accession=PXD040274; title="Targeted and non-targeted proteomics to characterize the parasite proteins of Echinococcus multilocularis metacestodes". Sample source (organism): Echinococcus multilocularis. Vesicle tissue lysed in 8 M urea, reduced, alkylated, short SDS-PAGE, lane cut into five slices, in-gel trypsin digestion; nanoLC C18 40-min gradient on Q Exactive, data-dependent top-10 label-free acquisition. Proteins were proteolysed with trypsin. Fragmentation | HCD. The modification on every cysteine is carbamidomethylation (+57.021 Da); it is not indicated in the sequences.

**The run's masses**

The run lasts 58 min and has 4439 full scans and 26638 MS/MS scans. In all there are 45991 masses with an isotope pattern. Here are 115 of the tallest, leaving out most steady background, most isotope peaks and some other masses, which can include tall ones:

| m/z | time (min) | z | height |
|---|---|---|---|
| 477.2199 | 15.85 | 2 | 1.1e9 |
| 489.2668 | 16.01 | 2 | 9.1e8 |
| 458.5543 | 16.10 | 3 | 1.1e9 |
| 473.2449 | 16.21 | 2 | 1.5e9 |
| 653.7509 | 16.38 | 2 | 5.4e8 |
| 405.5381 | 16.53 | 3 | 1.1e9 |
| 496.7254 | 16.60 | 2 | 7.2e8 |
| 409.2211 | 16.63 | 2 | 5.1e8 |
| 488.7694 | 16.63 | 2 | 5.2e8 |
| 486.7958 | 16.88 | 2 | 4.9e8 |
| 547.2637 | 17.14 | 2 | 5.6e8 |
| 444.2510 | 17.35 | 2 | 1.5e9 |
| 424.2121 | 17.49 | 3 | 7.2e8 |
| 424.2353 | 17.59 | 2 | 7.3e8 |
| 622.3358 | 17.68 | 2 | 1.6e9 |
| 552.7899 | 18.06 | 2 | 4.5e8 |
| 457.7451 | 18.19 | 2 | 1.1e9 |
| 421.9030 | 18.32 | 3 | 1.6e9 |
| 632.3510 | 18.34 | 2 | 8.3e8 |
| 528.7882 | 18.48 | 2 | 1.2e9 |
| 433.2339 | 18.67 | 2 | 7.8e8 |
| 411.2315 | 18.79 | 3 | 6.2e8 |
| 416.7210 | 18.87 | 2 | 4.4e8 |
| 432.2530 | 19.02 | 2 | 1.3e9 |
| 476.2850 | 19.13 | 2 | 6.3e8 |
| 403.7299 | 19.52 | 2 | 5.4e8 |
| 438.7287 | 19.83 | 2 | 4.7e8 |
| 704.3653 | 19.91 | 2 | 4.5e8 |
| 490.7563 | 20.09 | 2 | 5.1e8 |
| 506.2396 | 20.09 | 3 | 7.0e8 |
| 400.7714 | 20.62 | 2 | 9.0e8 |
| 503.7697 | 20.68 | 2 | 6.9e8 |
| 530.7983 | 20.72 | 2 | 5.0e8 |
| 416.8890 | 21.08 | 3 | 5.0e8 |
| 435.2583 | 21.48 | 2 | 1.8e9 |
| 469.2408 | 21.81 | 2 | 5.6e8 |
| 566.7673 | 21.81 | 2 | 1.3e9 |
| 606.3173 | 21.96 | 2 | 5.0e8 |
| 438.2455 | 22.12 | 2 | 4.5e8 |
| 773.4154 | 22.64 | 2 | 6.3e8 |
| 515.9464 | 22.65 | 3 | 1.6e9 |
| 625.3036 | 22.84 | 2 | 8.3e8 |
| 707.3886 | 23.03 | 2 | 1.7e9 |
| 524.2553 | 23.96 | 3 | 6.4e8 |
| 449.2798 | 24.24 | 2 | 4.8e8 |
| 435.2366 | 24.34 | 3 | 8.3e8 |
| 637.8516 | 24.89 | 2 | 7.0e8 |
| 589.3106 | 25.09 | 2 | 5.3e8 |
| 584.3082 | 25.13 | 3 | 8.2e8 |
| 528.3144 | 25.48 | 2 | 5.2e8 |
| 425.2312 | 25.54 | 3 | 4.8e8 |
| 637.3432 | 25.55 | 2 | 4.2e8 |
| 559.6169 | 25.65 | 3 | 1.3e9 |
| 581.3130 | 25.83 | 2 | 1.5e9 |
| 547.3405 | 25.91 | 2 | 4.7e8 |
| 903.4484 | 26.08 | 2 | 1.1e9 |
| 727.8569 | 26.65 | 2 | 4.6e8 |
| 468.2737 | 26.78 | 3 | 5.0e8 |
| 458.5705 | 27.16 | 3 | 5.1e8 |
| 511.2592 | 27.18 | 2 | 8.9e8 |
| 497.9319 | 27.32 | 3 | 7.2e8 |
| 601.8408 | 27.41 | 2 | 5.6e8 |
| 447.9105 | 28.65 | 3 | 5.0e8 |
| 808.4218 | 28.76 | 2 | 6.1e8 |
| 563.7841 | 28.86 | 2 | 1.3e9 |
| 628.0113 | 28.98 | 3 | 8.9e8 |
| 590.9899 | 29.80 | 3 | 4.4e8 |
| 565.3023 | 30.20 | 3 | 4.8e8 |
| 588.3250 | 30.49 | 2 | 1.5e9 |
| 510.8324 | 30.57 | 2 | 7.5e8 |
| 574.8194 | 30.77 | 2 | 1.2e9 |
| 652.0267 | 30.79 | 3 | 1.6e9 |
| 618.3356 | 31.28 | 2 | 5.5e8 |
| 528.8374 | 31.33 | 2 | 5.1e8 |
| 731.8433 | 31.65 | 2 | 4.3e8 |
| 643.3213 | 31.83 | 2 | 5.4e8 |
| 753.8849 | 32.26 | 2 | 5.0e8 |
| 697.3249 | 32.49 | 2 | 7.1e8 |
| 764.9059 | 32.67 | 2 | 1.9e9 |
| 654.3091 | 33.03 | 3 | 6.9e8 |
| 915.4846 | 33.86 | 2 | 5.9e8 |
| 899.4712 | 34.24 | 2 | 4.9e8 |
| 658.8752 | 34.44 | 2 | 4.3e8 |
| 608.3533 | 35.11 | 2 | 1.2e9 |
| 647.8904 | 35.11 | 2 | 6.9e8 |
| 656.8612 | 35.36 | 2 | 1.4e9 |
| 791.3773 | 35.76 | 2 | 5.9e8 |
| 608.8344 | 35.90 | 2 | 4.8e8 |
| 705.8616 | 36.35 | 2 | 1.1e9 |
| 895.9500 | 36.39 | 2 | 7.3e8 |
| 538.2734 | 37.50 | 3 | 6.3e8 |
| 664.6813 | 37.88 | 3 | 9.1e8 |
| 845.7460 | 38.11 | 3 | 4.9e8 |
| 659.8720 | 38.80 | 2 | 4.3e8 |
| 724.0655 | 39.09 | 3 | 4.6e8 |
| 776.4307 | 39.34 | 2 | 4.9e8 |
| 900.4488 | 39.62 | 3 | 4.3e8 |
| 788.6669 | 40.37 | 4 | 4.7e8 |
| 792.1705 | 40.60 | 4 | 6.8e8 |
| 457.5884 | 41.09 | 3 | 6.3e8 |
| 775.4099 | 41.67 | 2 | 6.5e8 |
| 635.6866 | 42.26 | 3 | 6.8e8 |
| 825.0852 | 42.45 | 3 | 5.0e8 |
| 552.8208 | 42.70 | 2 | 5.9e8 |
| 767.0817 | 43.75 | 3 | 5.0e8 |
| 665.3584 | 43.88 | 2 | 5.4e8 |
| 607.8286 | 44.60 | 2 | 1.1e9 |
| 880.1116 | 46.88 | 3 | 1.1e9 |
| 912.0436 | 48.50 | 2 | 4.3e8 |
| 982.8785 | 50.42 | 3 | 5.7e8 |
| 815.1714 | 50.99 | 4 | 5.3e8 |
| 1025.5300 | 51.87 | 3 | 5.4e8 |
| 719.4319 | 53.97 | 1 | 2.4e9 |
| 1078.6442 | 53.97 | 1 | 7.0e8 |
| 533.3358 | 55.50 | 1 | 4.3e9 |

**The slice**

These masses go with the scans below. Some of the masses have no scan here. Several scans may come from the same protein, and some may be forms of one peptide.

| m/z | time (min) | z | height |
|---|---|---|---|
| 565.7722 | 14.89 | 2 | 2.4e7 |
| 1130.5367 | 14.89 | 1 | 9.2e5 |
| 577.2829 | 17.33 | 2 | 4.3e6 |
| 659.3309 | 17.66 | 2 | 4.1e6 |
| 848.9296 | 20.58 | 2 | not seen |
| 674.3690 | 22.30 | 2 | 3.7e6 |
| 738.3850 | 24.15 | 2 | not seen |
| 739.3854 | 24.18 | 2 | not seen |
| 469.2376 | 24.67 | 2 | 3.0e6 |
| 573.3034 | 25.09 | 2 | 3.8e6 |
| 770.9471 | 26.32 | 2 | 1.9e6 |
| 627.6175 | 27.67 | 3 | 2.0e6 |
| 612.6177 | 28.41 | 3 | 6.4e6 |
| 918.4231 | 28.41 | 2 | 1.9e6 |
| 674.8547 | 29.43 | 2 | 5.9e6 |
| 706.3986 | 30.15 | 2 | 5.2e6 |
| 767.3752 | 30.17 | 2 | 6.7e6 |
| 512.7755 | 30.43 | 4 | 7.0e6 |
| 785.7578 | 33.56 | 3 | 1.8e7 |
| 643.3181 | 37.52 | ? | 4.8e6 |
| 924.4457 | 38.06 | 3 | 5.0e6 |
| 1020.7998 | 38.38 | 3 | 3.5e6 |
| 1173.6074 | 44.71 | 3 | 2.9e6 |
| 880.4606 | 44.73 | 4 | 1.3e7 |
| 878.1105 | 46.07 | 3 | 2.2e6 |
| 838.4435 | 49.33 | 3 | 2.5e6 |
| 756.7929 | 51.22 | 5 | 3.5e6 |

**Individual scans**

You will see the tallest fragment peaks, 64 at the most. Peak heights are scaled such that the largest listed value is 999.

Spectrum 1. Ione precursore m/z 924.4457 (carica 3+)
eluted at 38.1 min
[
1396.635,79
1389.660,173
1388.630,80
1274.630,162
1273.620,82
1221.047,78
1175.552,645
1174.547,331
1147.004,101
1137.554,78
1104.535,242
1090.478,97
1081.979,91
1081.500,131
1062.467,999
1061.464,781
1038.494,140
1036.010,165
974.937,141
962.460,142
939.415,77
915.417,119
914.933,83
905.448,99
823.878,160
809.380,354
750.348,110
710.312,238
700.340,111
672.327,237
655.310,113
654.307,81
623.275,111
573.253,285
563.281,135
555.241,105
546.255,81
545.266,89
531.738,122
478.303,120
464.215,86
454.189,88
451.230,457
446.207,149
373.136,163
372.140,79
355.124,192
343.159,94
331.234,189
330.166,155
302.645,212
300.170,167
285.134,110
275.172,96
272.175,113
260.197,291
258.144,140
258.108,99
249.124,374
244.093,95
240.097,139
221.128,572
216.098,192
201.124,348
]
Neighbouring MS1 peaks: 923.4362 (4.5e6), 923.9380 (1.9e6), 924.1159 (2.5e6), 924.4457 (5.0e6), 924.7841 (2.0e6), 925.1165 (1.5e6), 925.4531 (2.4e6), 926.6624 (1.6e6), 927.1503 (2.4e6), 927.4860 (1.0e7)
Top candidate: TFTNVHFDEGTEELRNDSSLFALK picked at isotope +1
Estimated confidence: 85%
Fragment matches: 221.128 [a_2] | 249.124 [b_2] | 260.197 [y_2] | 1104.535 [y_19^2] | 331.234 [y_3] | 1036.010 [y_18^2] | 446.207 [b_4-18] | 962.460 [y_17^2] | 563.281 [b_5] | 478.303 [y_4] | 700.340 [b_6] | 1090.478 [b_19^2] | 1081.979 [b_19-17^2] | 545.266 [b_5-18] | 464.215 [b_4] | 546.255 [b_5-17]

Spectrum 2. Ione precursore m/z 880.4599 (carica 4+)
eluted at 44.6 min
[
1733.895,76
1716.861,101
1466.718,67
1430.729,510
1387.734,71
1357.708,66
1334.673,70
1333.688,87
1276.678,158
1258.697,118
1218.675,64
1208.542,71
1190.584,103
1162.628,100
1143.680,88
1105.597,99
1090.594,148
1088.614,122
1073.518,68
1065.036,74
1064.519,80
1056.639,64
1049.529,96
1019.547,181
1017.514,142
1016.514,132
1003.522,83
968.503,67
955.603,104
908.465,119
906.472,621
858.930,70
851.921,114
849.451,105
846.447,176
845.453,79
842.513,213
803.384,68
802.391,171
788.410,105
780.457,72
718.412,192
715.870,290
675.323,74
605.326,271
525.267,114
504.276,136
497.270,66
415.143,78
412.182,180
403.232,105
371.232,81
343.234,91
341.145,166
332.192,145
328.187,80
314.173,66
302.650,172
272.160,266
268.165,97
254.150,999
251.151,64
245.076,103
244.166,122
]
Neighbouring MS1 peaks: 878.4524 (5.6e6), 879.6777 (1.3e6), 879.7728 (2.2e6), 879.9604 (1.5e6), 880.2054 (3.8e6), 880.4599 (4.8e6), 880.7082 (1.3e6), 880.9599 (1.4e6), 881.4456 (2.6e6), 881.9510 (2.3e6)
Top candidate: GTLVDESTYDLIYRPIHLPGGEAIGMLTTAGQK picked at isotope +2
Estimated confidence: 99%
Fragment matches: 254.150 [b_3-18] | 906.472 [y_9] | 1430.729 [y_15] | 715.870 [y_15^2] | 605.326 [y_6] | 272.160 [b_3] | 718.412 [y_7] | 1019.547 [y_10] | 412.182 [internal-PGGEA] | 341.145 [internal-PGGE] | 1276.678 [y_13] | 1090.594 [y_11] | 332.192 [y_3] | 504.276 [y_5] | 244.166 [a_3] | 525.267 [internal-PGGEAI] | 403.232 [y_4] | 849.451 [y_8] | 245.076 [internal-DE] | 1105.597 [y_21^2] | 268.165 [internal-LPG] | 1049.529 [y_29^3] | 343.234 [a_4] | 1333.688 [y_14] | 371.232 [b_4] | 328.187 [internal-LVD] | 1334.673 [b_25^2] | 803.384 [b_8] | 314.173 [internal-EAI] | 1357.708 [y_25^2] | 251.151 [internal-IH] | 1218.675 [y_23^2]

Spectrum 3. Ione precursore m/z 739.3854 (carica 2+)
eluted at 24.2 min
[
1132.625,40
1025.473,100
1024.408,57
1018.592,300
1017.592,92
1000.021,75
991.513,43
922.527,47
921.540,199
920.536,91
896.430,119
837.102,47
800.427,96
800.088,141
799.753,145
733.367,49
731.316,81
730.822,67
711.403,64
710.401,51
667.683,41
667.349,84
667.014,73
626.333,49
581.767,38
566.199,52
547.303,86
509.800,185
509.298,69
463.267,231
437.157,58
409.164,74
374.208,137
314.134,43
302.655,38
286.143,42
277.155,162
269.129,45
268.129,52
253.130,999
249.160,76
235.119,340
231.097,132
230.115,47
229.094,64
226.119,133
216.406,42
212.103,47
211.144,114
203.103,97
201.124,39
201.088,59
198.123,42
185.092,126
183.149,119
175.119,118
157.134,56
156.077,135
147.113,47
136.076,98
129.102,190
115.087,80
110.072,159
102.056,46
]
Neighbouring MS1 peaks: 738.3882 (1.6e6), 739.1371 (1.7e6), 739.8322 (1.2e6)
Top candidate: TENNPPIFYRPK picked at isotope +2
Estimated confidence: 50%
Competing matches: TENN(+0.98)PPIFYRPK picked at isotope +1, probability 15%; TEN(+0.98)NPPIFYRPK picked at isotope +1, probability 5%
Fragment matches for the first candidate: 1018.592 [y_8 M+1] | 921.540 [y_7 M+1] | 129.102 [y_1-18] | 509.800 [y_8^2 M+1] | 231.097 [b_2] | 136.076 [immonium Y] | 203.103 [a_2] | 1017.592 [y_8] | 920.536 [y_7] | 509.298 [y_8^2] | 711.403 [y_5 M+1] | 710.401 [y_5] | 147.113 [y_1] | 102.056 [immonium E]

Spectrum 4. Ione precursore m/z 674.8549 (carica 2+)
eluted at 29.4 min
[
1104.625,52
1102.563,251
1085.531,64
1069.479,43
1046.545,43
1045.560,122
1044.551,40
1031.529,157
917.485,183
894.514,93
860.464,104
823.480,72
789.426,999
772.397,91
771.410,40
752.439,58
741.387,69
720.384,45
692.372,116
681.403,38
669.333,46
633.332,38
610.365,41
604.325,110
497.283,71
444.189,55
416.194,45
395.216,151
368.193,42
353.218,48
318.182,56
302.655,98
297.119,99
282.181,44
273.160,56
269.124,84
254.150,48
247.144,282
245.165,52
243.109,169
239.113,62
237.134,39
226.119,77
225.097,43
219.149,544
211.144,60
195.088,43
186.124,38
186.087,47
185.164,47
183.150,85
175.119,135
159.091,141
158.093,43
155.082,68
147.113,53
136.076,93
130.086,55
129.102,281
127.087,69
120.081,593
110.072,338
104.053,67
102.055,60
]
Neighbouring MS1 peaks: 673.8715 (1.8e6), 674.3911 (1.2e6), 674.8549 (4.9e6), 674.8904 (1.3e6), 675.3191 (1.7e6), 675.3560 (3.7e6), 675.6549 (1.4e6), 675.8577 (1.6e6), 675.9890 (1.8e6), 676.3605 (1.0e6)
Top candidate: FVANGAPPSVFSR
Estimated confidence: 99%
Fragment matches: 789.426 [y_7] | 120.081 [immonium F] | 219.149 [a_2] | 247.144 [b_2] | 1102.563 [y_11] | 917.485 [y_9] | 243.109 [internal-ANG] | 1031.529 [y_10] | 395.216 [y_7^2] | 175.119 [y_1] | 692.372 [y_6] | 860.464 [y_8] | 772.397 [y_7-17] | 226.119 [internal-GAP] | 1085.531 [y_11-17] | 318.182 [b_3] | 186.087 [internal-AN] | 158.093 [y_1-17] | 771.410 [y_7-18]

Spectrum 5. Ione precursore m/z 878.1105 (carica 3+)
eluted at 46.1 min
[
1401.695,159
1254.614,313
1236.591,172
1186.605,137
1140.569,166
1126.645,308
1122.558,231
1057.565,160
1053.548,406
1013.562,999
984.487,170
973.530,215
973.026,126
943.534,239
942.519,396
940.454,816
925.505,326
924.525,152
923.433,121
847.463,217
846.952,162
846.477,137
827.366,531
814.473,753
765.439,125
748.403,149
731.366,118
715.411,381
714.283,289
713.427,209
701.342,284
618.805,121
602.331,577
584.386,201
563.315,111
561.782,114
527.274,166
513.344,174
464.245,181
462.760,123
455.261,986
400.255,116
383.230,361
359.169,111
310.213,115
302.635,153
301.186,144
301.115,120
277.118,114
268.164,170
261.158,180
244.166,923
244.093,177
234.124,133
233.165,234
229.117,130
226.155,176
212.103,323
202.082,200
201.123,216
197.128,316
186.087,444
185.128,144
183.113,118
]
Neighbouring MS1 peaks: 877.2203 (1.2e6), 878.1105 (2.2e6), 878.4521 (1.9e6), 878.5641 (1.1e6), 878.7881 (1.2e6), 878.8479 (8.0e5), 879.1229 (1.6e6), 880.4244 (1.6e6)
Top candidate: GQVNGPLVVSSMEFENEVLFPNPK picked at isotope +1
Estimated confidence: 85%
Competing matches: GQVN(+0.98)GPLVVSSMEFENEVLFPNPK, probability 5%
Fragment matches for the first candidate: 455.261 [y_4] | 244.166 [y_2] | 814.473 [y_7] | 602.331 [y_5] | 186.087 [b_2] | 715.411 [y_6] | 925.505 [y_8-18] | 943.534 [y_8] | 847.463 [b_9-17] | 226.155 [y_2-18] | 268.164 [internal-GPL] | 1057.565 [y_9] | 748.403 [b_8-17] | 846.477 [b_9-18] | 1186.605 [y_10] | 765.439 [b_8] | 310.213 [internal-PLV] | 359.169 [internal-FPN]

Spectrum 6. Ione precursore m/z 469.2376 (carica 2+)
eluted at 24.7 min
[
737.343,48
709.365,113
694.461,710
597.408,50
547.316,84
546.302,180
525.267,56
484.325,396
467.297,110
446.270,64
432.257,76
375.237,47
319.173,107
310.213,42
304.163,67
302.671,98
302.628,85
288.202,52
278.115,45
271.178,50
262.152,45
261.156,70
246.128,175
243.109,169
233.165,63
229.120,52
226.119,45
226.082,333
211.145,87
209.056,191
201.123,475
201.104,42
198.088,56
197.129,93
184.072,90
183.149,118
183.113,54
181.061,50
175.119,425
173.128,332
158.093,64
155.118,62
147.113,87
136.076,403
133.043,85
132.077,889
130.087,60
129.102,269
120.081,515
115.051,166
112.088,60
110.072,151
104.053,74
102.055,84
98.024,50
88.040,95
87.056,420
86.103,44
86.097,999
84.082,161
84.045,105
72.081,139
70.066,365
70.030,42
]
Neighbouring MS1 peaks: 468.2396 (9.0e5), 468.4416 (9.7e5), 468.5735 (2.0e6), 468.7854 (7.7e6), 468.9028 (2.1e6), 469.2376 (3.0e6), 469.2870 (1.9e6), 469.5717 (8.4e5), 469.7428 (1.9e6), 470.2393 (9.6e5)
Top candidate: DLYNLGSR
Estimated confidence: 90%
Fragment matches: 86.097 [immonium L/I] | 201.123 [a_2] | 175.119 [y_1] | 87.056 [immonium N] | 136.076 [immonium Y] | 546.302 [y_5] | 709.365 [y_6] | 319.173 [y_3] | 88.040 [a_1] | 432.257 [y_4] | 158.093 [y_1-17] | 112.088 [immonium R-17] | 229.120 [b_2] | 262.152 [y_2]

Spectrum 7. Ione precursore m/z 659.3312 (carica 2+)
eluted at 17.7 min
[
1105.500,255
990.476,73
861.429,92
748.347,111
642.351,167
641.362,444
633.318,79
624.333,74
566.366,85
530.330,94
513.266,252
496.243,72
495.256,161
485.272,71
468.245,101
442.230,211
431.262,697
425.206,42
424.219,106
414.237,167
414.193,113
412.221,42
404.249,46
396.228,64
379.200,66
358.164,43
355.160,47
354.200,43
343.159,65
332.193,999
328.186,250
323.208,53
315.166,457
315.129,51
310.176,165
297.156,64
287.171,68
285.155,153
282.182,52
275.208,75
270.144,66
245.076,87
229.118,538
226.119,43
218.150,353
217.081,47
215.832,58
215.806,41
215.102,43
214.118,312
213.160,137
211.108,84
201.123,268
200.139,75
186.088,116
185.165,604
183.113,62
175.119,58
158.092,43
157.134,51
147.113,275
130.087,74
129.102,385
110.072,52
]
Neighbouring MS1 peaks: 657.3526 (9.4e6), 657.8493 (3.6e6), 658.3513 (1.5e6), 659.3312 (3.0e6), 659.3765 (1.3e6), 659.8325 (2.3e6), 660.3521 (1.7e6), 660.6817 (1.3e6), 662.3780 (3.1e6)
Top candidate: LVDELDNDEKK
Estimated confidence: 99%
Fragment matches: 185.165 [a_2] | 129.102 [y_1-18] | 147.113 [y_1] | 1105.500 [y_9] | 328.186 [b_3] | 310.176 [b_3-18] | 213.160 [b_2] | 748.347 [y_6] | 861.429 [y_7] | 633.318 [y_5] | 275.208 [y_2] | 130.087 [y_1-17] | 990.476 [y_8] | 343.159 [internal-LDN] | 404.249 [y_3] | 358.164 [internal-DEL]

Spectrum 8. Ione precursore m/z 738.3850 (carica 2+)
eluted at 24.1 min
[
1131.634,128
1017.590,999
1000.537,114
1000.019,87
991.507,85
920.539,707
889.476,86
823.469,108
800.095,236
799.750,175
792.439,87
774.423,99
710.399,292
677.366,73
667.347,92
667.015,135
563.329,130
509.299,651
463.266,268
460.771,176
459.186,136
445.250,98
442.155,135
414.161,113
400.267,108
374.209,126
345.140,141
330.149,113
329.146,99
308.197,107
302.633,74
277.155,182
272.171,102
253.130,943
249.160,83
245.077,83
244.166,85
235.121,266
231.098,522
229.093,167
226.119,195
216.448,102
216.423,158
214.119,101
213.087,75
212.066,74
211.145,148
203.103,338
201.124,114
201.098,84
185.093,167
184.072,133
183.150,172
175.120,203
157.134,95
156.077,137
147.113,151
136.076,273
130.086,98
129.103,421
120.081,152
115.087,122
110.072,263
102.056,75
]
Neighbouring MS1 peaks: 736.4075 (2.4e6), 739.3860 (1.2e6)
Top candidate: TENNPPIFYRPK
Estimated confidence: 99%
Fragment matches: 1017.590 [y_8] | 920.539 [y_7] | 509.299 [y_8^2] | 231.098 [b_2] | 129.103 [y_1-18] | 203.103 [a_2] | 710.399 [y_5] | 136.076 [immonium Y] | 460.771 [y_7^2] | 183.150 [internal-PI-28] | 229.093 [internal-NN] | 120.081 [immonium F] | 147.113 [y_1] | 211.145 [internal-PI] | 345.140 [b_3] | 459.186 [b_4] | 442.155 [b_4-17] | 563.329 [y_4] | 1131.634 [y_9] | 400.267 [y_3] | 308.197 [internal-PPI] | 130.086 [y_1-17] | 244.166 [y_2] | 201.098 [internal-NN-28] | 213.087 [b_2-18] | 102.056 [immonium E]

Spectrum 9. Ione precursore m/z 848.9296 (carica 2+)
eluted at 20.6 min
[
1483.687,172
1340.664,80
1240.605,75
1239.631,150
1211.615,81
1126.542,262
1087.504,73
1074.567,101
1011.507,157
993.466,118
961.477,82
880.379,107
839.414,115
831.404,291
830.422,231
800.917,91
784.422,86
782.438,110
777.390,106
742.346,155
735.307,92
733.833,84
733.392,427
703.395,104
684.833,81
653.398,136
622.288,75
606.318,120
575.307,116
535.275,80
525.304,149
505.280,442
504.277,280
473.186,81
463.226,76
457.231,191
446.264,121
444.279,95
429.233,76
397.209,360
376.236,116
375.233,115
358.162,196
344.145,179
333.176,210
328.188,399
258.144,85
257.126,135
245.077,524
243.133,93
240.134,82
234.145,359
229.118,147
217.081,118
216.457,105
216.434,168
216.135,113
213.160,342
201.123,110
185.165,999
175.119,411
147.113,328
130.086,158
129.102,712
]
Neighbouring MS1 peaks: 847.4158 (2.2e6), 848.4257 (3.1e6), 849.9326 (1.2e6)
Top candidate: LVDELDNDEKKYSK picked at isotope +1
Estimated confidence: 99%
Fragment matches: 185.165 [a_2] | 129.102 [y_1-18] | 245.077 [internal-DE] | 328.188 [b_3] | 397.209 [y_3] | 234.145 [y_2] | 213.160 [b_2] | 147.113 [y_1] | 1126.542 [y_9] | 358.162 [internal-DEL] | 457.231 [b_4] | 344.145 [internal-VDE] | 1483.687 [y_12] | 130.086 [y_1-17] | 1011.507 [y_8] | 742.346 [y_12^2] | 1239.631 [y_10] | 525.304 [y_4] | 229.118 [internal-LD] | 653.398 [y_5] | 217.081 [internal-DE-28] | 839.414 [parent-18^2] | 216.135 [y_2-18] | 782.438 [y_6] | 201.123 [internal-LD-28] | 243.133 [internal-EL] | 258.144 [internal-EK] | 733.833 [y_12-17^2] | 240.134 [internal-EK-18] | 684.833 [y_11^2] | 473.186 [internal-DELD] | 429.233 [a_4]

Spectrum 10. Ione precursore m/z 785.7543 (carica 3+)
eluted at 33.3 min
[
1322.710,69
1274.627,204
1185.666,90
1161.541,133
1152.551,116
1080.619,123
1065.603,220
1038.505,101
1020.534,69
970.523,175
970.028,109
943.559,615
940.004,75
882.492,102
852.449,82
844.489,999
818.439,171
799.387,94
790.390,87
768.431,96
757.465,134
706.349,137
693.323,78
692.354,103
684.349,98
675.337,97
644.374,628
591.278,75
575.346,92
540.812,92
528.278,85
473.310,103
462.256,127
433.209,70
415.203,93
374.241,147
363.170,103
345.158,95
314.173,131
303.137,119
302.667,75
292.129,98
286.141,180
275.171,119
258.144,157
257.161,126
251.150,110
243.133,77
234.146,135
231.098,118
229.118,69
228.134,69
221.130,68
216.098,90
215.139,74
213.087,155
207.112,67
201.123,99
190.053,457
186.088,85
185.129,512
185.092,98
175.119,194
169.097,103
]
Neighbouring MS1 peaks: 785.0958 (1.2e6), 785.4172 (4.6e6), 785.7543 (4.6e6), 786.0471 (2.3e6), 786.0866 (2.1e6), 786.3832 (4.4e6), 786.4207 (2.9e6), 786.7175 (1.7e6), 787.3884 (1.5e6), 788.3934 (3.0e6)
Top candidate: FSQLDKPETDLHVSLPSSVVR picked at isotope +1
Estimated confidence: 99%
Fragment matches: 844.489 [y_8] | 644.374 [y_6] | 943.559 [y_9] | 1274.627 [b_11] | 175.119 [y_1] | 818.439 [y_15^2] | 213.087 [internal-ET-18] | 706.349 [b_12^2] | 757.465 [y_7] | 1161.541 [b_10] | 314.173 [y_6-17^2] | 257.161 [y_2-17] | 1080.619 [y_10] | 231.098 [internal-ET] | 251.150 [internal-LH] | 363.170 [b_3] | 882.492 [y_16^2] | 201.123 [internal-SL] | 185.092 [internal-PS] | 345.158 [b_3-18] | 540.812 [y_10^2] | 216.098 [internal-SQ] | 790.390 [b_14-18^2] | 693.323 [internal-PETDLH] | 591.278 [b_5] | 940.004 [y_17^2] | 229.118 [internal-LD] | 207.112 [a_2]

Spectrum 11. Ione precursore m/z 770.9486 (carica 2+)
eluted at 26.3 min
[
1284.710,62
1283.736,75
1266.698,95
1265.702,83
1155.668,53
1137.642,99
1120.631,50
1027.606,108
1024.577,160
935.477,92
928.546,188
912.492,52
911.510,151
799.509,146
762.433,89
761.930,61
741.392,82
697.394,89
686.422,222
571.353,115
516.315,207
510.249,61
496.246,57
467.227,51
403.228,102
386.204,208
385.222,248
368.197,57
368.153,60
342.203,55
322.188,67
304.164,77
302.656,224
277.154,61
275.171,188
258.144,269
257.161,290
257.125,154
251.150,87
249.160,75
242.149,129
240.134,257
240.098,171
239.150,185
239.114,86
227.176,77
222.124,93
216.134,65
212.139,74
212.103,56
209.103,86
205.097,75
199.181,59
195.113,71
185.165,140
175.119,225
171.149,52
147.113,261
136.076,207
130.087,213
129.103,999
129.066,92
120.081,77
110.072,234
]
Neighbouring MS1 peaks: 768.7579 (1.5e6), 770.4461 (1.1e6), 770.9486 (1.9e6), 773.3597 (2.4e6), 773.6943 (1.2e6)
Top candidate: KQQQVELGLLQQK picked at isotope +1
Estimated confidence: 99%
Fragment matches: 129.103 [y_1-18] | 257.161 [b_2] | 258.144 [y_2-17] | 147.113 [y_1] | 240.134 [b_2-17] | 385.222 [b_3] | 686.422 [y_6] | 130.087 [y_1-17] | 386.204 [y_3-17] | 516.315 [y_4] | 275.171 [y_2] | 928.546 [y_8] | 239.150 [b_2-18] | 1024.577 [b_9] | 257.125 [internal-QQ] | 911.510 [b_8] | 799.509 [y_7] | 242.149 [internal-LQ] | 1027.606 [y_9] | 403.228 [y_3] | 1137.642 [b_10] | 1266.698 [y_11-17] | 762.433 [parent-17^2 M+1] | 697.394 [b_12^2] | 1265.702 [b_11] | 741.392 [b_6] | 227.176 [internal-LL] | 1283.736 [y_11] | 761.930 [parent-17^2] | 199.181 [internal-LL-28] | 496.246 [b_4-17] | 368.197 [b_3-17] | 342.203 [internal-VEL] | 1155.668 [y_10] | 1120.631 [b_10-17]

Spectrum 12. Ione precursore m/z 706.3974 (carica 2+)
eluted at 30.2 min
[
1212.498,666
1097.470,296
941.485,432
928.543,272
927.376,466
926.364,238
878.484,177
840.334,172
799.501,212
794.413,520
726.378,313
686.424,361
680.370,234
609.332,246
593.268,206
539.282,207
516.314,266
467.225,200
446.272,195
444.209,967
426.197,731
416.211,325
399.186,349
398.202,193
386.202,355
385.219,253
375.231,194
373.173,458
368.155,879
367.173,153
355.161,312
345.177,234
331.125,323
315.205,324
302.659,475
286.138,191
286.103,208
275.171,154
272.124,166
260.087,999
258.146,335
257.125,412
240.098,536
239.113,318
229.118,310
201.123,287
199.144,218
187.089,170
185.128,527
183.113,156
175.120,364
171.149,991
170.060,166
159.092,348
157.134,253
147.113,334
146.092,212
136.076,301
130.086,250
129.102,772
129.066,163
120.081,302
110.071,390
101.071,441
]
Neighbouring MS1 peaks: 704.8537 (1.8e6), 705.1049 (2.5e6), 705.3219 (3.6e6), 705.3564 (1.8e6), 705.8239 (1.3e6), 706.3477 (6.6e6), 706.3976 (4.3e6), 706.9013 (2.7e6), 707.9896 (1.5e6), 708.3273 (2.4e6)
Top candidate: QQQVELGLLQQK
Estimated confidence: 99%
Fragment matches: 368.155 [b_3-17] | 129.102 [y_1-18] | 240.098 [b_2-17] | 101.071 [a_1] | 257.125 [b_2] | 686.424 [y_6] | 386.202 [y_3-17] | 258.146 [y_2-17] | 147.113 [y_1] | 239.113 [b_2-18] | 726.378 [b_6] | 928.543 [y_8] | 516.314 [y_4] | 385.219 [y_3-18] | 130.086 [y_1-17] | 799.501 [y_7] | 467.225 [b_4-17] | 275.171 [y_2] | 367.173 [b_3-18]
Apparently also in the isolation window: LDNQFNAYASIR/2 at m/z 706.35, with 175.120 [y_1] | 229.118 [b_2] | 446.272 [y_4] | 609.332 [y_5] | 680.370 [y_6] | 794.413 [y_7] | 941.485 [y_8]

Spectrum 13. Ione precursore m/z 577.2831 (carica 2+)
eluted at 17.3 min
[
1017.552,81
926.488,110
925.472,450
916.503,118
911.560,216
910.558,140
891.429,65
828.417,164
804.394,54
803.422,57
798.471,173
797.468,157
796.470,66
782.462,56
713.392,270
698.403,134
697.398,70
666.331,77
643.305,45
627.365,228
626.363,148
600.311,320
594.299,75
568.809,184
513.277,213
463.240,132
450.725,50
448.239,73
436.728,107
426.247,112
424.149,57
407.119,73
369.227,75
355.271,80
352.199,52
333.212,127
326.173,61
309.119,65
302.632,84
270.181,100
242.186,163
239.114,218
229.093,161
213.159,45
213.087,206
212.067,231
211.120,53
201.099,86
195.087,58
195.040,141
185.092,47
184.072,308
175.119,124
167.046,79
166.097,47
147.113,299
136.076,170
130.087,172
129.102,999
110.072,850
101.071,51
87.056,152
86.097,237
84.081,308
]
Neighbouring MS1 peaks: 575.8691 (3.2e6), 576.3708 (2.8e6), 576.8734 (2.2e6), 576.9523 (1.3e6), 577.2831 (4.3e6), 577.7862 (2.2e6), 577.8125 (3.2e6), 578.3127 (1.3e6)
Top candidate: NNPDLSSGPPR
Estimated confidence: 99%
Fragment matches: 925.472 [y_9] | 600.311 [y_6] | 713.392 [y_7] | 86.097 [immonium L/I] | 212.067 [b_2-17] | 513.277 [y_5] | 828.417 [y_8] | 229.093 [b_2] | 87.056 [a_1] | 463.240 [y_9^2] | 175.119 [y_1] | 426.247 [y_4] | 201.099 [a_2] | 369.227 [y_3] | 309.119 [b_3-17] | 326.173 [internal-PDL] | 424.149 [b_4-17] | 352.199 [y_3-17]
Apparently also in the isolation window: HTLNQIDSVK/2 at m/z 577.81, with 147.113 [y_1] | 239.114 [b_2] | 333.212 [y_3] | 448.239 [y_4] | 594.299 [b_5] | 803.422 [y_7] | 1017.552 [y_9]

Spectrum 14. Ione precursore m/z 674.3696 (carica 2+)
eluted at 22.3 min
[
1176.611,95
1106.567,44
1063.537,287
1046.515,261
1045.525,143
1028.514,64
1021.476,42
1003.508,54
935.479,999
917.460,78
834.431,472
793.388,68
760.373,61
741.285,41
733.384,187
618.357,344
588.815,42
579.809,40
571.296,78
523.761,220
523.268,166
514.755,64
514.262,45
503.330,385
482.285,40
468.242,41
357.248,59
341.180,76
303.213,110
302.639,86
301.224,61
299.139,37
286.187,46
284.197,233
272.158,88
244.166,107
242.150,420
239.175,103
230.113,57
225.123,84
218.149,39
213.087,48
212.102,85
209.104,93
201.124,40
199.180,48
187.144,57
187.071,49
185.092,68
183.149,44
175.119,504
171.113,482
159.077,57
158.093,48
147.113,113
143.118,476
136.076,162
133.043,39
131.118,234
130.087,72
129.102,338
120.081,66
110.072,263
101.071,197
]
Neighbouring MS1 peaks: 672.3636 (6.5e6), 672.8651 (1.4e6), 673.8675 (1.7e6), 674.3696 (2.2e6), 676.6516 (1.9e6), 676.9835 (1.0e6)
Top candidate: GLLQTTDDSIKR picked at isotope +1
Estimated confidence: 99%
Fragment matches: 935.479 [y_8] | 175.119 [y_1] | 171.113 [b_2] | 143.118 [a_2] | 834.431 [y_7] | 242.150 [internal-LQ] | 503.330 [y_4] | 618.357 [y_5] | 1063.537 [y_9] | 1046.515 [y_9-17] | 284.197 [b_3] | 523.761 [y_9-17^2] | 101.071 [immonium Q] | 733.384 [y_6] | 523.268 [y_9-18^2] | 1045.525 [y_9-18] | 303.213 [y_2] | 1176.611 [y_10] | 212.102 [internal-QT-18] | 917.460 [y_8-18] | 230.113 [internal-QT] | 158.093 [y_1-17] | 286.187 [y_2-17] | 588.815 [y_10^2] | 468.242 [y_8^2] | 201.124 [internal-SI] | 579.809 [y_10-18^2]

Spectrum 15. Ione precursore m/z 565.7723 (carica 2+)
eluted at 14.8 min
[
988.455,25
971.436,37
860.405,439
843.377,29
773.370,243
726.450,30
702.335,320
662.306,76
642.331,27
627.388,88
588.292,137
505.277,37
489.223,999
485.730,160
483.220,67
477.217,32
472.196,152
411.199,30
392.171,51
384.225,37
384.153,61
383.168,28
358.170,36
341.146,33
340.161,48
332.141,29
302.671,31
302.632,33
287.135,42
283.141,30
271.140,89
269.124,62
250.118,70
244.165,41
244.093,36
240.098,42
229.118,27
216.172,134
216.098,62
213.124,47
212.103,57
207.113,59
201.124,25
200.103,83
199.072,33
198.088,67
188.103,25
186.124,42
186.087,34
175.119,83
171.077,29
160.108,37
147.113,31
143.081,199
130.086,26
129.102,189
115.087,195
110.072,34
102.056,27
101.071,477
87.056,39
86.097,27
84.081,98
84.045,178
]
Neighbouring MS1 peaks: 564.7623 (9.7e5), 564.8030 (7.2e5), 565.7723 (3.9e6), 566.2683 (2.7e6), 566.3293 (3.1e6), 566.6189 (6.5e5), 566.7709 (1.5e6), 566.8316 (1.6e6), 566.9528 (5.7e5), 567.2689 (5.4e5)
Top candidate: AAQSANVPGCR
Estimated confidence: 99%
Fragment matches: 489.223 [y_4] | 101.071 [immonium Q] | 860.405 [y_8] | 702.335 [y_6] | 773.370 [y_7] | 143.081 [b_2] | 115.087 [a_2] | 84.045 [immonium Q-17] | 485.730 [y_9-18^2] | 472.196 [y_4-17] | 588.292 [y_5] | 271.140 [b_3] | 175.119 [y_1] | 200.103 [internal-AQ] | 198.088 [internal-QS-18] | 216.098 [internal-QS] | 269.124 [internal-AQS-18] | 392.171 [y_3] | 340.161 [b_4-18] | 287.135 [internal-AQS] | 87.056 [immonium N] | 971.436 [y_9-17] | 358.170 [b_4] | 186.087 [internal-AN] | 341.146 [b_4-17] | 411.199 [b_5-18] | 843.377 [y_8-17] | 188.103 [internal-QS-28] | 988.455 [y_9]

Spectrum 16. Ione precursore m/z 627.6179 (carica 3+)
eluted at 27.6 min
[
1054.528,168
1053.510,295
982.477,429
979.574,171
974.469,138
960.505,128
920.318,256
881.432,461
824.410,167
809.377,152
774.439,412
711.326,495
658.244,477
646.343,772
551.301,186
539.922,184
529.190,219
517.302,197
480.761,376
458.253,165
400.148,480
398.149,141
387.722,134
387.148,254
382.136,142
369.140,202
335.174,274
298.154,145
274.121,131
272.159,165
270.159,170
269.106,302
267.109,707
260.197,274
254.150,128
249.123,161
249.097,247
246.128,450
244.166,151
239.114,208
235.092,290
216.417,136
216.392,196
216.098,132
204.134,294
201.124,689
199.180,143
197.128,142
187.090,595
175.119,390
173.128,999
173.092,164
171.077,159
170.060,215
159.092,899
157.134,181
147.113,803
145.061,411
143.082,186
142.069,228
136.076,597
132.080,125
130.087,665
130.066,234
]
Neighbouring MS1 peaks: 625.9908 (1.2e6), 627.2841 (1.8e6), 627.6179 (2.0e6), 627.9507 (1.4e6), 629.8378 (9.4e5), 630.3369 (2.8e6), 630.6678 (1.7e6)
Top candidate: MMHEFEDWKEEQIK picked at isotope +1
Estimated confidence: 99%
Fragment matches: 159.092 [immonium W] | 147.113 [y_1] | 646.343 [y_5] | 130.087 [y_1-17] | 400.148 [b_3] | 658.244 [b_5-18] | 774.439 [y_6] | 480.761 [y_7^2] | 235.092 [a_2] | 260.197 [y_2] | 920.318 [b_7] | 529.190 [b_4] | 517.302 [y_4] | 539.922 [y_12^3] | 809.377 [y_12^2] | 382.136 [b_3-18] | 398.149 [internal-MHE] | 387.722 [y_6^2] | 960.505 [y_7]

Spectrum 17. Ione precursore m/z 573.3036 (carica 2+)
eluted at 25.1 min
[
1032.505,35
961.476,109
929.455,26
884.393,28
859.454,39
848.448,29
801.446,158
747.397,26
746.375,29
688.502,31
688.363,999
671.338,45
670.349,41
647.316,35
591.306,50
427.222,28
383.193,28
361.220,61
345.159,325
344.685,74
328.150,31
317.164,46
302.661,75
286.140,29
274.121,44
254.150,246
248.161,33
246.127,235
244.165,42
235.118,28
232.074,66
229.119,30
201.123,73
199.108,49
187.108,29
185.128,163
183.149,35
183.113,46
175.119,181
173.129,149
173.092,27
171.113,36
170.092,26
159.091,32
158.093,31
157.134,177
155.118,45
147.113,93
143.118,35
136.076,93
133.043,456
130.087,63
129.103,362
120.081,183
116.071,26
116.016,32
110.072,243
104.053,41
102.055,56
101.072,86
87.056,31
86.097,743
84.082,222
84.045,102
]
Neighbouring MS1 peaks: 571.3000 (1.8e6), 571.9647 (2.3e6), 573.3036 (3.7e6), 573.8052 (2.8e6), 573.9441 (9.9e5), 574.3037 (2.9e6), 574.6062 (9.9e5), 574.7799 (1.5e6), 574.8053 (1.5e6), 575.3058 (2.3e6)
Top candidate: LACLPTEVSR
Estimated confidence: 99%
Fragment matches: 688.363 [y_6] | 86.097 [immonium L/I] | 133.043 [immonium C(cam)] | 345.159 [b_3] | 246.127 [internal-CL-28] | 175.119 [y_1] | 157.134 [a_2] | 185.128 [b_2] | 801.446 [y_7] | 961.476 [y_8] | 84.045 [immonium E-18] | 344.685 [y_6^2] | 201.123 [internal-EV-28] | 232.074 [internal-AC] | 361.220 [y_3] | 102.055 [immonium E] | 591.306 [y_5] | 199.108 [internal-PT] | 317.164 [a_3] | 671.338 [y_6-17] | 274.121 [internal-CL] | 670.349 [y_6-18] | 171.113 [internal-PT-28] | 1032.505 [y_9] | 328.150 [internal-PTE] | 158.093 [y_1-17] | 229.119 [internal-EV] | 187.108 [internal-VS] | 427.222 [internal-PTEV]

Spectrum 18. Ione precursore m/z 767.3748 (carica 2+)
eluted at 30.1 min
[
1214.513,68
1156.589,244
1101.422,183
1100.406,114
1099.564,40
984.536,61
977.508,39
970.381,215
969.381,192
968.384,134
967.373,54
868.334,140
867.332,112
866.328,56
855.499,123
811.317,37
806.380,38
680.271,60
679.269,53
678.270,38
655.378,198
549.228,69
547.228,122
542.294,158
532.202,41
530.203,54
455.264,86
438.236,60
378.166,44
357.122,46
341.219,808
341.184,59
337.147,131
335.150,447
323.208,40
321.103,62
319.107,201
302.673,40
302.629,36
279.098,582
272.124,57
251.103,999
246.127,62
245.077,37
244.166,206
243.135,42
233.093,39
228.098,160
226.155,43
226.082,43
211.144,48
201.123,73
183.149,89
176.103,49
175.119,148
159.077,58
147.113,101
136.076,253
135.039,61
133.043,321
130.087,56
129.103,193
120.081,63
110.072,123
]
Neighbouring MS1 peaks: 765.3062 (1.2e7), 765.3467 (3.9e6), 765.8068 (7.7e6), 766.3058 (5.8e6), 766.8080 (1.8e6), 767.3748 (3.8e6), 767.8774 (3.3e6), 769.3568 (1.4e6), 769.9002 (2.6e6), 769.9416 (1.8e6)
Top candidate: DYVGDESILSNPPK
Estimated confidence: 99%
Fragment matches: 251.103 [a_2] | 341.219 [y_3] | 279.098 [b_2] | 136.076 [immonium Y] | 1156.589 [y_11] | 244.166 [y_2] | 655.378 [y_6] | 129.103 [y_1-18] | 542.294 [y_5] | 855.499 [y_8] | 147.113 [y_1] | 455.264 [y_4] | 201.123 [internal-SI] | 984.536 [y_9] | 438.236 [y_4-17] | 272.124 [internal-VGD] | 130.087 [y_1-17] | 378.166 [b_3] | 226.155 [y_2-18] | 532.202 [b_5-18] | 1099.564 [y_10] | 323.208 [y_3-18] | 245.077 [internal-DE]

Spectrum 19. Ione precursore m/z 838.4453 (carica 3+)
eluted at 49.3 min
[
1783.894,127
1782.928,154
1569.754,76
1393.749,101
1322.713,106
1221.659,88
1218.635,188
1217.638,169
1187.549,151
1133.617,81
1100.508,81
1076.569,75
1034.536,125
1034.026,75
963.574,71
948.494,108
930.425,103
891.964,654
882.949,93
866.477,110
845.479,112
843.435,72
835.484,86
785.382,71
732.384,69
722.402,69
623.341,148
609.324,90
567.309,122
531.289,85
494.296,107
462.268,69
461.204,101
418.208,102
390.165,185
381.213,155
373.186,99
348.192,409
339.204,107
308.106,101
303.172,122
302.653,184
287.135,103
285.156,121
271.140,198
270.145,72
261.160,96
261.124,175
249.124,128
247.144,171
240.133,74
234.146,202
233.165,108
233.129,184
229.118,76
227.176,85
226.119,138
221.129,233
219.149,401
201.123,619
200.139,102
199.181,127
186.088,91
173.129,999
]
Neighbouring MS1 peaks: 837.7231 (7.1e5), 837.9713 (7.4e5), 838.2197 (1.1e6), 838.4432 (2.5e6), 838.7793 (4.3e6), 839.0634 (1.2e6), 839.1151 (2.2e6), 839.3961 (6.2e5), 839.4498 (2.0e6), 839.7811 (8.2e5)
Top candidate: SIFVGNIPYEATEEKLVELFSK
Estimated confidence: 99%
Fragment matches: 173.129 [a_2] | 891.964 [y_15^2] | 201.123 [b_2] | 348.192 [b_3] | 219.149 [internal-FV-28] | 234.146 [y_2] | 271.140 [internal-VGN] | 390.165 [internal-PYE] | 233.129 [internal-PY-28] | 261.124 [internal-PY] | 247.144 [internal-FV] | 381.213 [y_3] | 1782.928 [y_15] | 623.341 [y_5] | 1034.536 [y_18^2 M+1] | 303.172 [y_5-18^2] | 285.156 [internal-GNI] | 948.494 [y_16^2] | 233.165 [internal-IF-28] | 494.296 [y_4] | 1322.713 [y_11] | 418.208 [internal-FVGN] | 1393.749 [y_12] | 461.204 [internal-PYEA] | 261.160 [internal-IF] | 882.949 [y_15-18^2] | 1221.659 [y_10] | 835.484 [y_7] | 229.118 [internal-VE] | 1034.026 [y_18^2] | 843.435 [y_14^2] | 963.574 [y_8] | 722.402 [y_6]

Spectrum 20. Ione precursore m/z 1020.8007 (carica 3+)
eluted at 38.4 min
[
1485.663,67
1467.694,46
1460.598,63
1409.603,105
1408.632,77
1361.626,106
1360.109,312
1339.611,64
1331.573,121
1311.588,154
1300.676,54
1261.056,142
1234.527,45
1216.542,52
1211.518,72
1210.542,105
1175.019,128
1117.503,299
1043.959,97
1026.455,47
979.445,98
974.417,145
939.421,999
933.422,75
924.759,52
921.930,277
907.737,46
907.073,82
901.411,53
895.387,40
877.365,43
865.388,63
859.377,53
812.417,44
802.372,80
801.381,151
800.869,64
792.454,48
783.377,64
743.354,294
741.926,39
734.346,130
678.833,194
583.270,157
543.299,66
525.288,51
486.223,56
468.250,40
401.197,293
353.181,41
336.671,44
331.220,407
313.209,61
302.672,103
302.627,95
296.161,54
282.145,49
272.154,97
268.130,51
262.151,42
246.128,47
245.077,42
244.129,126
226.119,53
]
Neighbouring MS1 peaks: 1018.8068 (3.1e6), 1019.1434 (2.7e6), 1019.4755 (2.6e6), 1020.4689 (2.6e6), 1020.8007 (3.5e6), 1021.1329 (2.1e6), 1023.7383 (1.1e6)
Top candidate: TAAPPTTADFEDLEDEPVLMDEEPDRR picked at isotope +1
Estimated confidence: 99%
Fragment matches: 939.421 [y_24^3] | 331.220 [y_2] | 1360.109 [y_23^2] | 1117.503 [y_18^2] | 743.354 [y_12^2] | 401.197 [y_6^2] | 921.930 [y_15^2] | 678.833 [y_11^2] | 583.270 [internal-PPTTAD] | 1311.588 [y_22^2] | 801.381 [y_6] | 1261.056 [y_21^2] | 734.346 [y_12-18^2] | 1175.019 [y_19^2] | 244.129 [b_3] | 1210.542 [y_20^2] | 979.445 [y_16^2] | 1043.959 [y_17^2] | 272.154 [y_4^2] | 1408.632 [y_24^2] | 543.299 [y_4] | 800.869 [y_13^2] | 783.377 [y_6-18] | 865.388 [y_14^2] | 313.209 [y_2-18] | 486.223 [internal-PTTAD] | 296.161 [internal-PPT] | 226.119 [b_3-18] | 525.288 [y_4-18] | 1467.694 [y_12-18] | 245.077 [internal-ED]

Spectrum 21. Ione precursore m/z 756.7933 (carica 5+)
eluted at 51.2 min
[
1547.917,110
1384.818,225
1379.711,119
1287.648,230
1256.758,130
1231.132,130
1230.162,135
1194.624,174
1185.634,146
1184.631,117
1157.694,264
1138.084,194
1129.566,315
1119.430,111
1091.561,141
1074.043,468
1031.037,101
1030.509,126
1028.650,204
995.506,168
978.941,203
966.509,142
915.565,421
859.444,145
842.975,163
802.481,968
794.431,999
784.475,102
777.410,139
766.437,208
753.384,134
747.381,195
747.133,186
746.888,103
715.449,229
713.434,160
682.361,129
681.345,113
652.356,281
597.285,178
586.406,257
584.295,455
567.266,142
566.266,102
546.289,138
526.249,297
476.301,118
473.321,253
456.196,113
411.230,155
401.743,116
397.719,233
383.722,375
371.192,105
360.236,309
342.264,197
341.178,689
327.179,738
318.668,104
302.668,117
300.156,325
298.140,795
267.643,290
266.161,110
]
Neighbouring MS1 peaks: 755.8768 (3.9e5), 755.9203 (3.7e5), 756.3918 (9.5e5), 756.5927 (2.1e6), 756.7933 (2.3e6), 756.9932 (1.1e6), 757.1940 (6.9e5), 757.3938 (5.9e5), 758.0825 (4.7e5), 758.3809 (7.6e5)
Top candidate: KHNGFPIPEALDALQSEMDHYGAVELLSELLGKR picked at isotope +2
Estimated confidence: 99%
Fragment matches: 794.431 [b_7] | 802.481 [y_7] | 298.140 [internal-PEA] | 341.178 [b_6^2] | 1074.043 [y_19^2] | 584.295 [b_5] | 915.565 [y_8] | 300.156 [internal-ALD] | 1129.566 [y_20-17^2] | 360.236 [y_3] | 526.249 [internal-PEALD] | 1157.694 [y_10] | 586.406 [y_5] | 473.321 [y_4] | 397.719 [b_7^2] | 1287.648 [y_23^2] | 715.449 [y_6] | 1384.818 [y_13] | 766.437 [a_7] | 1028.650 [y_9] | 1138.084 [y_20^2] | 597.285 [internal-PEALDA] | 1194.624 [y_21^2] | 995.506 [y_27^3] | 842.975 [y_15^2] | 567.266 [b_5-17] | 1091.561 [b_10] | 777.410 [b_7-17] | 546.289 [b_10^2] | 1256.758 [y_11] | 1379.711 [y_25^2] | 401.743 [y_7^2] | 681.345 [b_6] | 266.161 [b_2] | 371.192 [internal-ALDA] | 784.475 [y_7-18]

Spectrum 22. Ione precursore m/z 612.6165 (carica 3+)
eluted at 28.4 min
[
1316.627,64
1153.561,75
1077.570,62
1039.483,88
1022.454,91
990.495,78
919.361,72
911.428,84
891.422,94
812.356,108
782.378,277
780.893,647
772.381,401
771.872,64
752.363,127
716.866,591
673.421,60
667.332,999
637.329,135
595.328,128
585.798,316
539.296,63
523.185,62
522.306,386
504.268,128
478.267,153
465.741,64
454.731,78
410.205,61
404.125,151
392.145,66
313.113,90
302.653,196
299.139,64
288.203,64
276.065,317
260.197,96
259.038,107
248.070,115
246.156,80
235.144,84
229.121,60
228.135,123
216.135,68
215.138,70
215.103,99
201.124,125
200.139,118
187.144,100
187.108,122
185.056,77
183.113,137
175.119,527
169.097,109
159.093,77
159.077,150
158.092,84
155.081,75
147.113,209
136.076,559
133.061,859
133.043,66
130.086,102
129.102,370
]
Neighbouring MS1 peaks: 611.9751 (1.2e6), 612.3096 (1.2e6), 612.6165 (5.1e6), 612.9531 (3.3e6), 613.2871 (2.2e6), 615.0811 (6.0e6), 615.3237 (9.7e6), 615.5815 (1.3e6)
Top candidate: DCQVYYVRDDYIAR
Estimated confidence: 99%
Fragment matches: 667.332 [y_10^2] | 780.893 [y_12^2] | 716.866 [y_11^2] | 136.076 [immonium Y] | 175.119 [y_1] | 772.381 [y_12-17^2] | 522.306 [y_4] | 276.065 [b_2] | 585.798 [y_9^2] | 404.125 [b_3] | 637.329 [y_5] | 504.268 [y_8^2] | 752.363 [y_6] | 228.135 [internal-QV] | 200.139 [internal-QV-28] | 248.070 [a_2] | 891.422 [y_7-17] | 158.092 [y_1-17] | 246.156 [y_2] | 454.731 [y_7^2] | 990.495 [y_8-17] | 1153.561 [y_9-17] | 133.043 [immonium C(cam)] | 1316.627 [y_10-17]

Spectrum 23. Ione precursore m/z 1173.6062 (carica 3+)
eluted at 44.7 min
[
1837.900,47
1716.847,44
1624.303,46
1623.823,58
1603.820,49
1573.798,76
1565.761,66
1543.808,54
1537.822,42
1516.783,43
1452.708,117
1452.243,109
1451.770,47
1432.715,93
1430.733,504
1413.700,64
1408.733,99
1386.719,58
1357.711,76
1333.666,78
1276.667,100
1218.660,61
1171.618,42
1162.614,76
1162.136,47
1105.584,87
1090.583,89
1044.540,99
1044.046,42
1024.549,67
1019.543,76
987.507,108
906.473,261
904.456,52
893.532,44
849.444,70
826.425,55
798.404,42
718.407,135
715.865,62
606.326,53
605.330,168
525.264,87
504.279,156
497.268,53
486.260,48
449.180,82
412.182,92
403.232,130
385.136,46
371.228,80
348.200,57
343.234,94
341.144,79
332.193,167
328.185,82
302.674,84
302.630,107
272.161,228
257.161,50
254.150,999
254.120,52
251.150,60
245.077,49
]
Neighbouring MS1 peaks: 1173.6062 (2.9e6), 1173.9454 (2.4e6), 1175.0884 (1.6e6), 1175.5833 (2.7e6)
Top candidate: GTLVDESTYDLIYRPIHLPGGEAIGMLTTAGQK picked at isotope +2
Estimated confidence: 99%
Fragment matches: 254.150 [b_3-18] | 1430.733 [y_15] | 906.473 [y_9] | 272.161 [b_3] | 605.330 [y_6] | 332.193 [y_3] | 504.279 [y_5] | 718.407 [y_7] | 403.232 [y_4] | 1452.708 [b_13-18] | 987.507 [b_17^2] | 1276.667 [y_13] | 1044.540 [b_18^2 M+1] | 343.234 [a_4] | 412.182 [internal-PGGEA] | 1090.583 [y_11] | 1105.584 [y_21^2] | 525.264 [internal-PGGEAI] | 328.185 [internal-LVD] | 371.228 [b_4] | 341.144 [internal-PGGE] | 1333.666 [y_14] | 1019.543 [y_10] | 1573.798 [y_29^2] | 1357.711 [y_25^2] | 849.444 [y_8] | 1413.700 [y_15-17] | 715.865 [y_15^2] | 1218.660 [y_23^2] | 251.150 [internal-IH] | 348.200 [internal-PIH] | 1543.808 [y_16] | 257.161 [y_2-18] | 245.077 [internal-DE] | 486.260 [b_5] | 1451.770 [y_27^2] | 1162.136 [y_22^2] | 1044.046 [b_18^2]

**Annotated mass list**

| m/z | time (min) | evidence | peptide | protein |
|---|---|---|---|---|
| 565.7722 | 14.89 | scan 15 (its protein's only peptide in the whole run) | AAQSANVPGCR | Tetraspanin (A0A068XW63) (rests on one peptide) |
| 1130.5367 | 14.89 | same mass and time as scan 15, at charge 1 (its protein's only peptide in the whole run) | AAQSANVPGCR | Tetraspanin (A0A068XW63) (rests on one peptide) |
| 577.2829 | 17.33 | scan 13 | NNPDLSSGPPR | Pinin (A0A068Y3S8) |
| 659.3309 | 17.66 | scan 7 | LVDELDNDEKK | 2-phosphoxylose phosphatase 1 (A0A068Y3M1) |
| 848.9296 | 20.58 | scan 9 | LVDELDNDEKKYSK picked at isotope +1 | 2-phosphoxylose phosphatase 1 (A0A068Y3M1) |
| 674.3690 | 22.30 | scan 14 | GLLQTTDDSIKR picked at isotope +1 | Pinin (A0A068Y3S8) |
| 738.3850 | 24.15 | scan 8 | TENNPPIFYRPK | Pinin (A0A068Y3S8) |
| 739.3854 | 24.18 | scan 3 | TENNPPIFYRPK picked at isotope +2 (only a guess) | Pinin (A0A068Y3S8), if the peptide is right |
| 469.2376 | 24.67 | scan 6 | DLYNLGSR | 2-phosphoxylose phosphatase 1 (A0A068Y3M1) |
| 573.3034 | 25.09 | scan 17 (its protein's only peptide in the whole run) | LACLPTEVSR | Leucine rich repeat containing protein 57 (A0A087W0A6) (rests on one peptide) |
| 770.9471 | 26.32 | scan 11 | KQQQVELGLLQQK picked at isotope +1 | Pinin (A0A068Y3S8) |
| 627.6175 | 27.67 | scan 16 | MMHEFEDWKEEQIK picked at isotope +1 | Pinin (A0A068Y3S8) |
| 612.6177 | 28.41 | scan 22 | DCQVYYVRDDYIAR | 2-phosphoxylose phosphatase 1 (A0A068Y3M1) |
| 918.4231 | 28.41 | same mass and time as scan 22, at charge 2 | DCQVYYVRDDYIAR | 2-phosphoxylose phosphatase 1 (A0A068Y3M1) |
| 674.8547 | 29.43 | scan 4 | FVANGAPPSVFSR | Pinin (A0A068Y3S8) |
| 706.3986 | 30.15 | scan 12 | QQQVELGLLQQK | Pinin (A0A068Y3S8) |
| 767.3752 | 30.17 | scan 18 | DYVGDESILSNPPK | 2-phosphoxylose phosphatase 1 (A0A068Y3M1) |
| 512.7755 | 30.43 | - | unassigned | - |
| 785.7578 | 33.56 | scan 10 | FSQLDKPETDLHVSLPSSVVR picked at isotope +1 | Pinin (A0A068Y3S8) |
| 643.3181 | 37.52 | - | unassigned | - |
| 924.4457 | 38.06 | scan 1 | TFTNVHFDEGTEELRNDSSLFALK picked at isotope +1 | 2-phosphoxylose phosphatase 1 (A0A068Y3M1) |
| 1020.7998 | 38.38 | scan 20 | TAAPPTTADFEDLEDEPVLMDEEPDRR picked at isotope +1 | Pinin (A0A068Y3S8) |
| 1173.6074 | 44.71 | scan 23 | GTLVDESTYDLIYRPIHLPGGEAIGMLTTAGQK picked at isotope +2 | 2-phosphoxylose phosphatase 1 (A0A068Y3M1) |
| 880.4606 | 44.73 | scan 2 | GTLVDESTYDLIYRPIHLPGGEAIGMLTTAGQK picked at isotope +2 | 2-phosphoxylose phosphatase 1 (A0A068Y3M1) |
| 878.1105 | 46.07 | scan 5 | GQVNGPLVVSSMEFENEVLFPNPK picked at isotope +1 | 2-phosphoxylose phosphatase 1 (A0A068Y3M1) |
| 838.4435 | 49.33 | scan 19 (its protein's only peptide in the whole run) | SIFVGNIPYEATEEKLVELFSK | Cleavage stimulation factor subunit 2 (A0A068YC59) (rests on one peptide) |
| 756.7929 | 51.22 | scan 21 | KHNGFPIPEALDALQSEMDHYGAVELLSELLGKR picked at isotope +2 | 2-phosphoxylose phosphatase 1 (A0A068Y3M1) |

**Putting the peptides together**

- Scans 1, 2, 5, 6, 7, 9, 18, 21, 22 and 23: 9 peptides of 2-phosphoxylose phosphatase 1 (EmuJ_000391250, A0A068Y3M1). These scans cover residues 77-117, 121-134, 162-209 and 221-282 of its 466 residues.
- Scans 4, 8, 10, 11, 12, 13, 14, 16 and 20: 9 peptides of Pinin (EmuJ_000412900, A0A068Y3S8). These scans cover residues 19-30, 42-52, 54-66, 79-99, 185-197, 200-213, 220-231 and 310-336 of its 341 residues. Scan 3 may belong here too.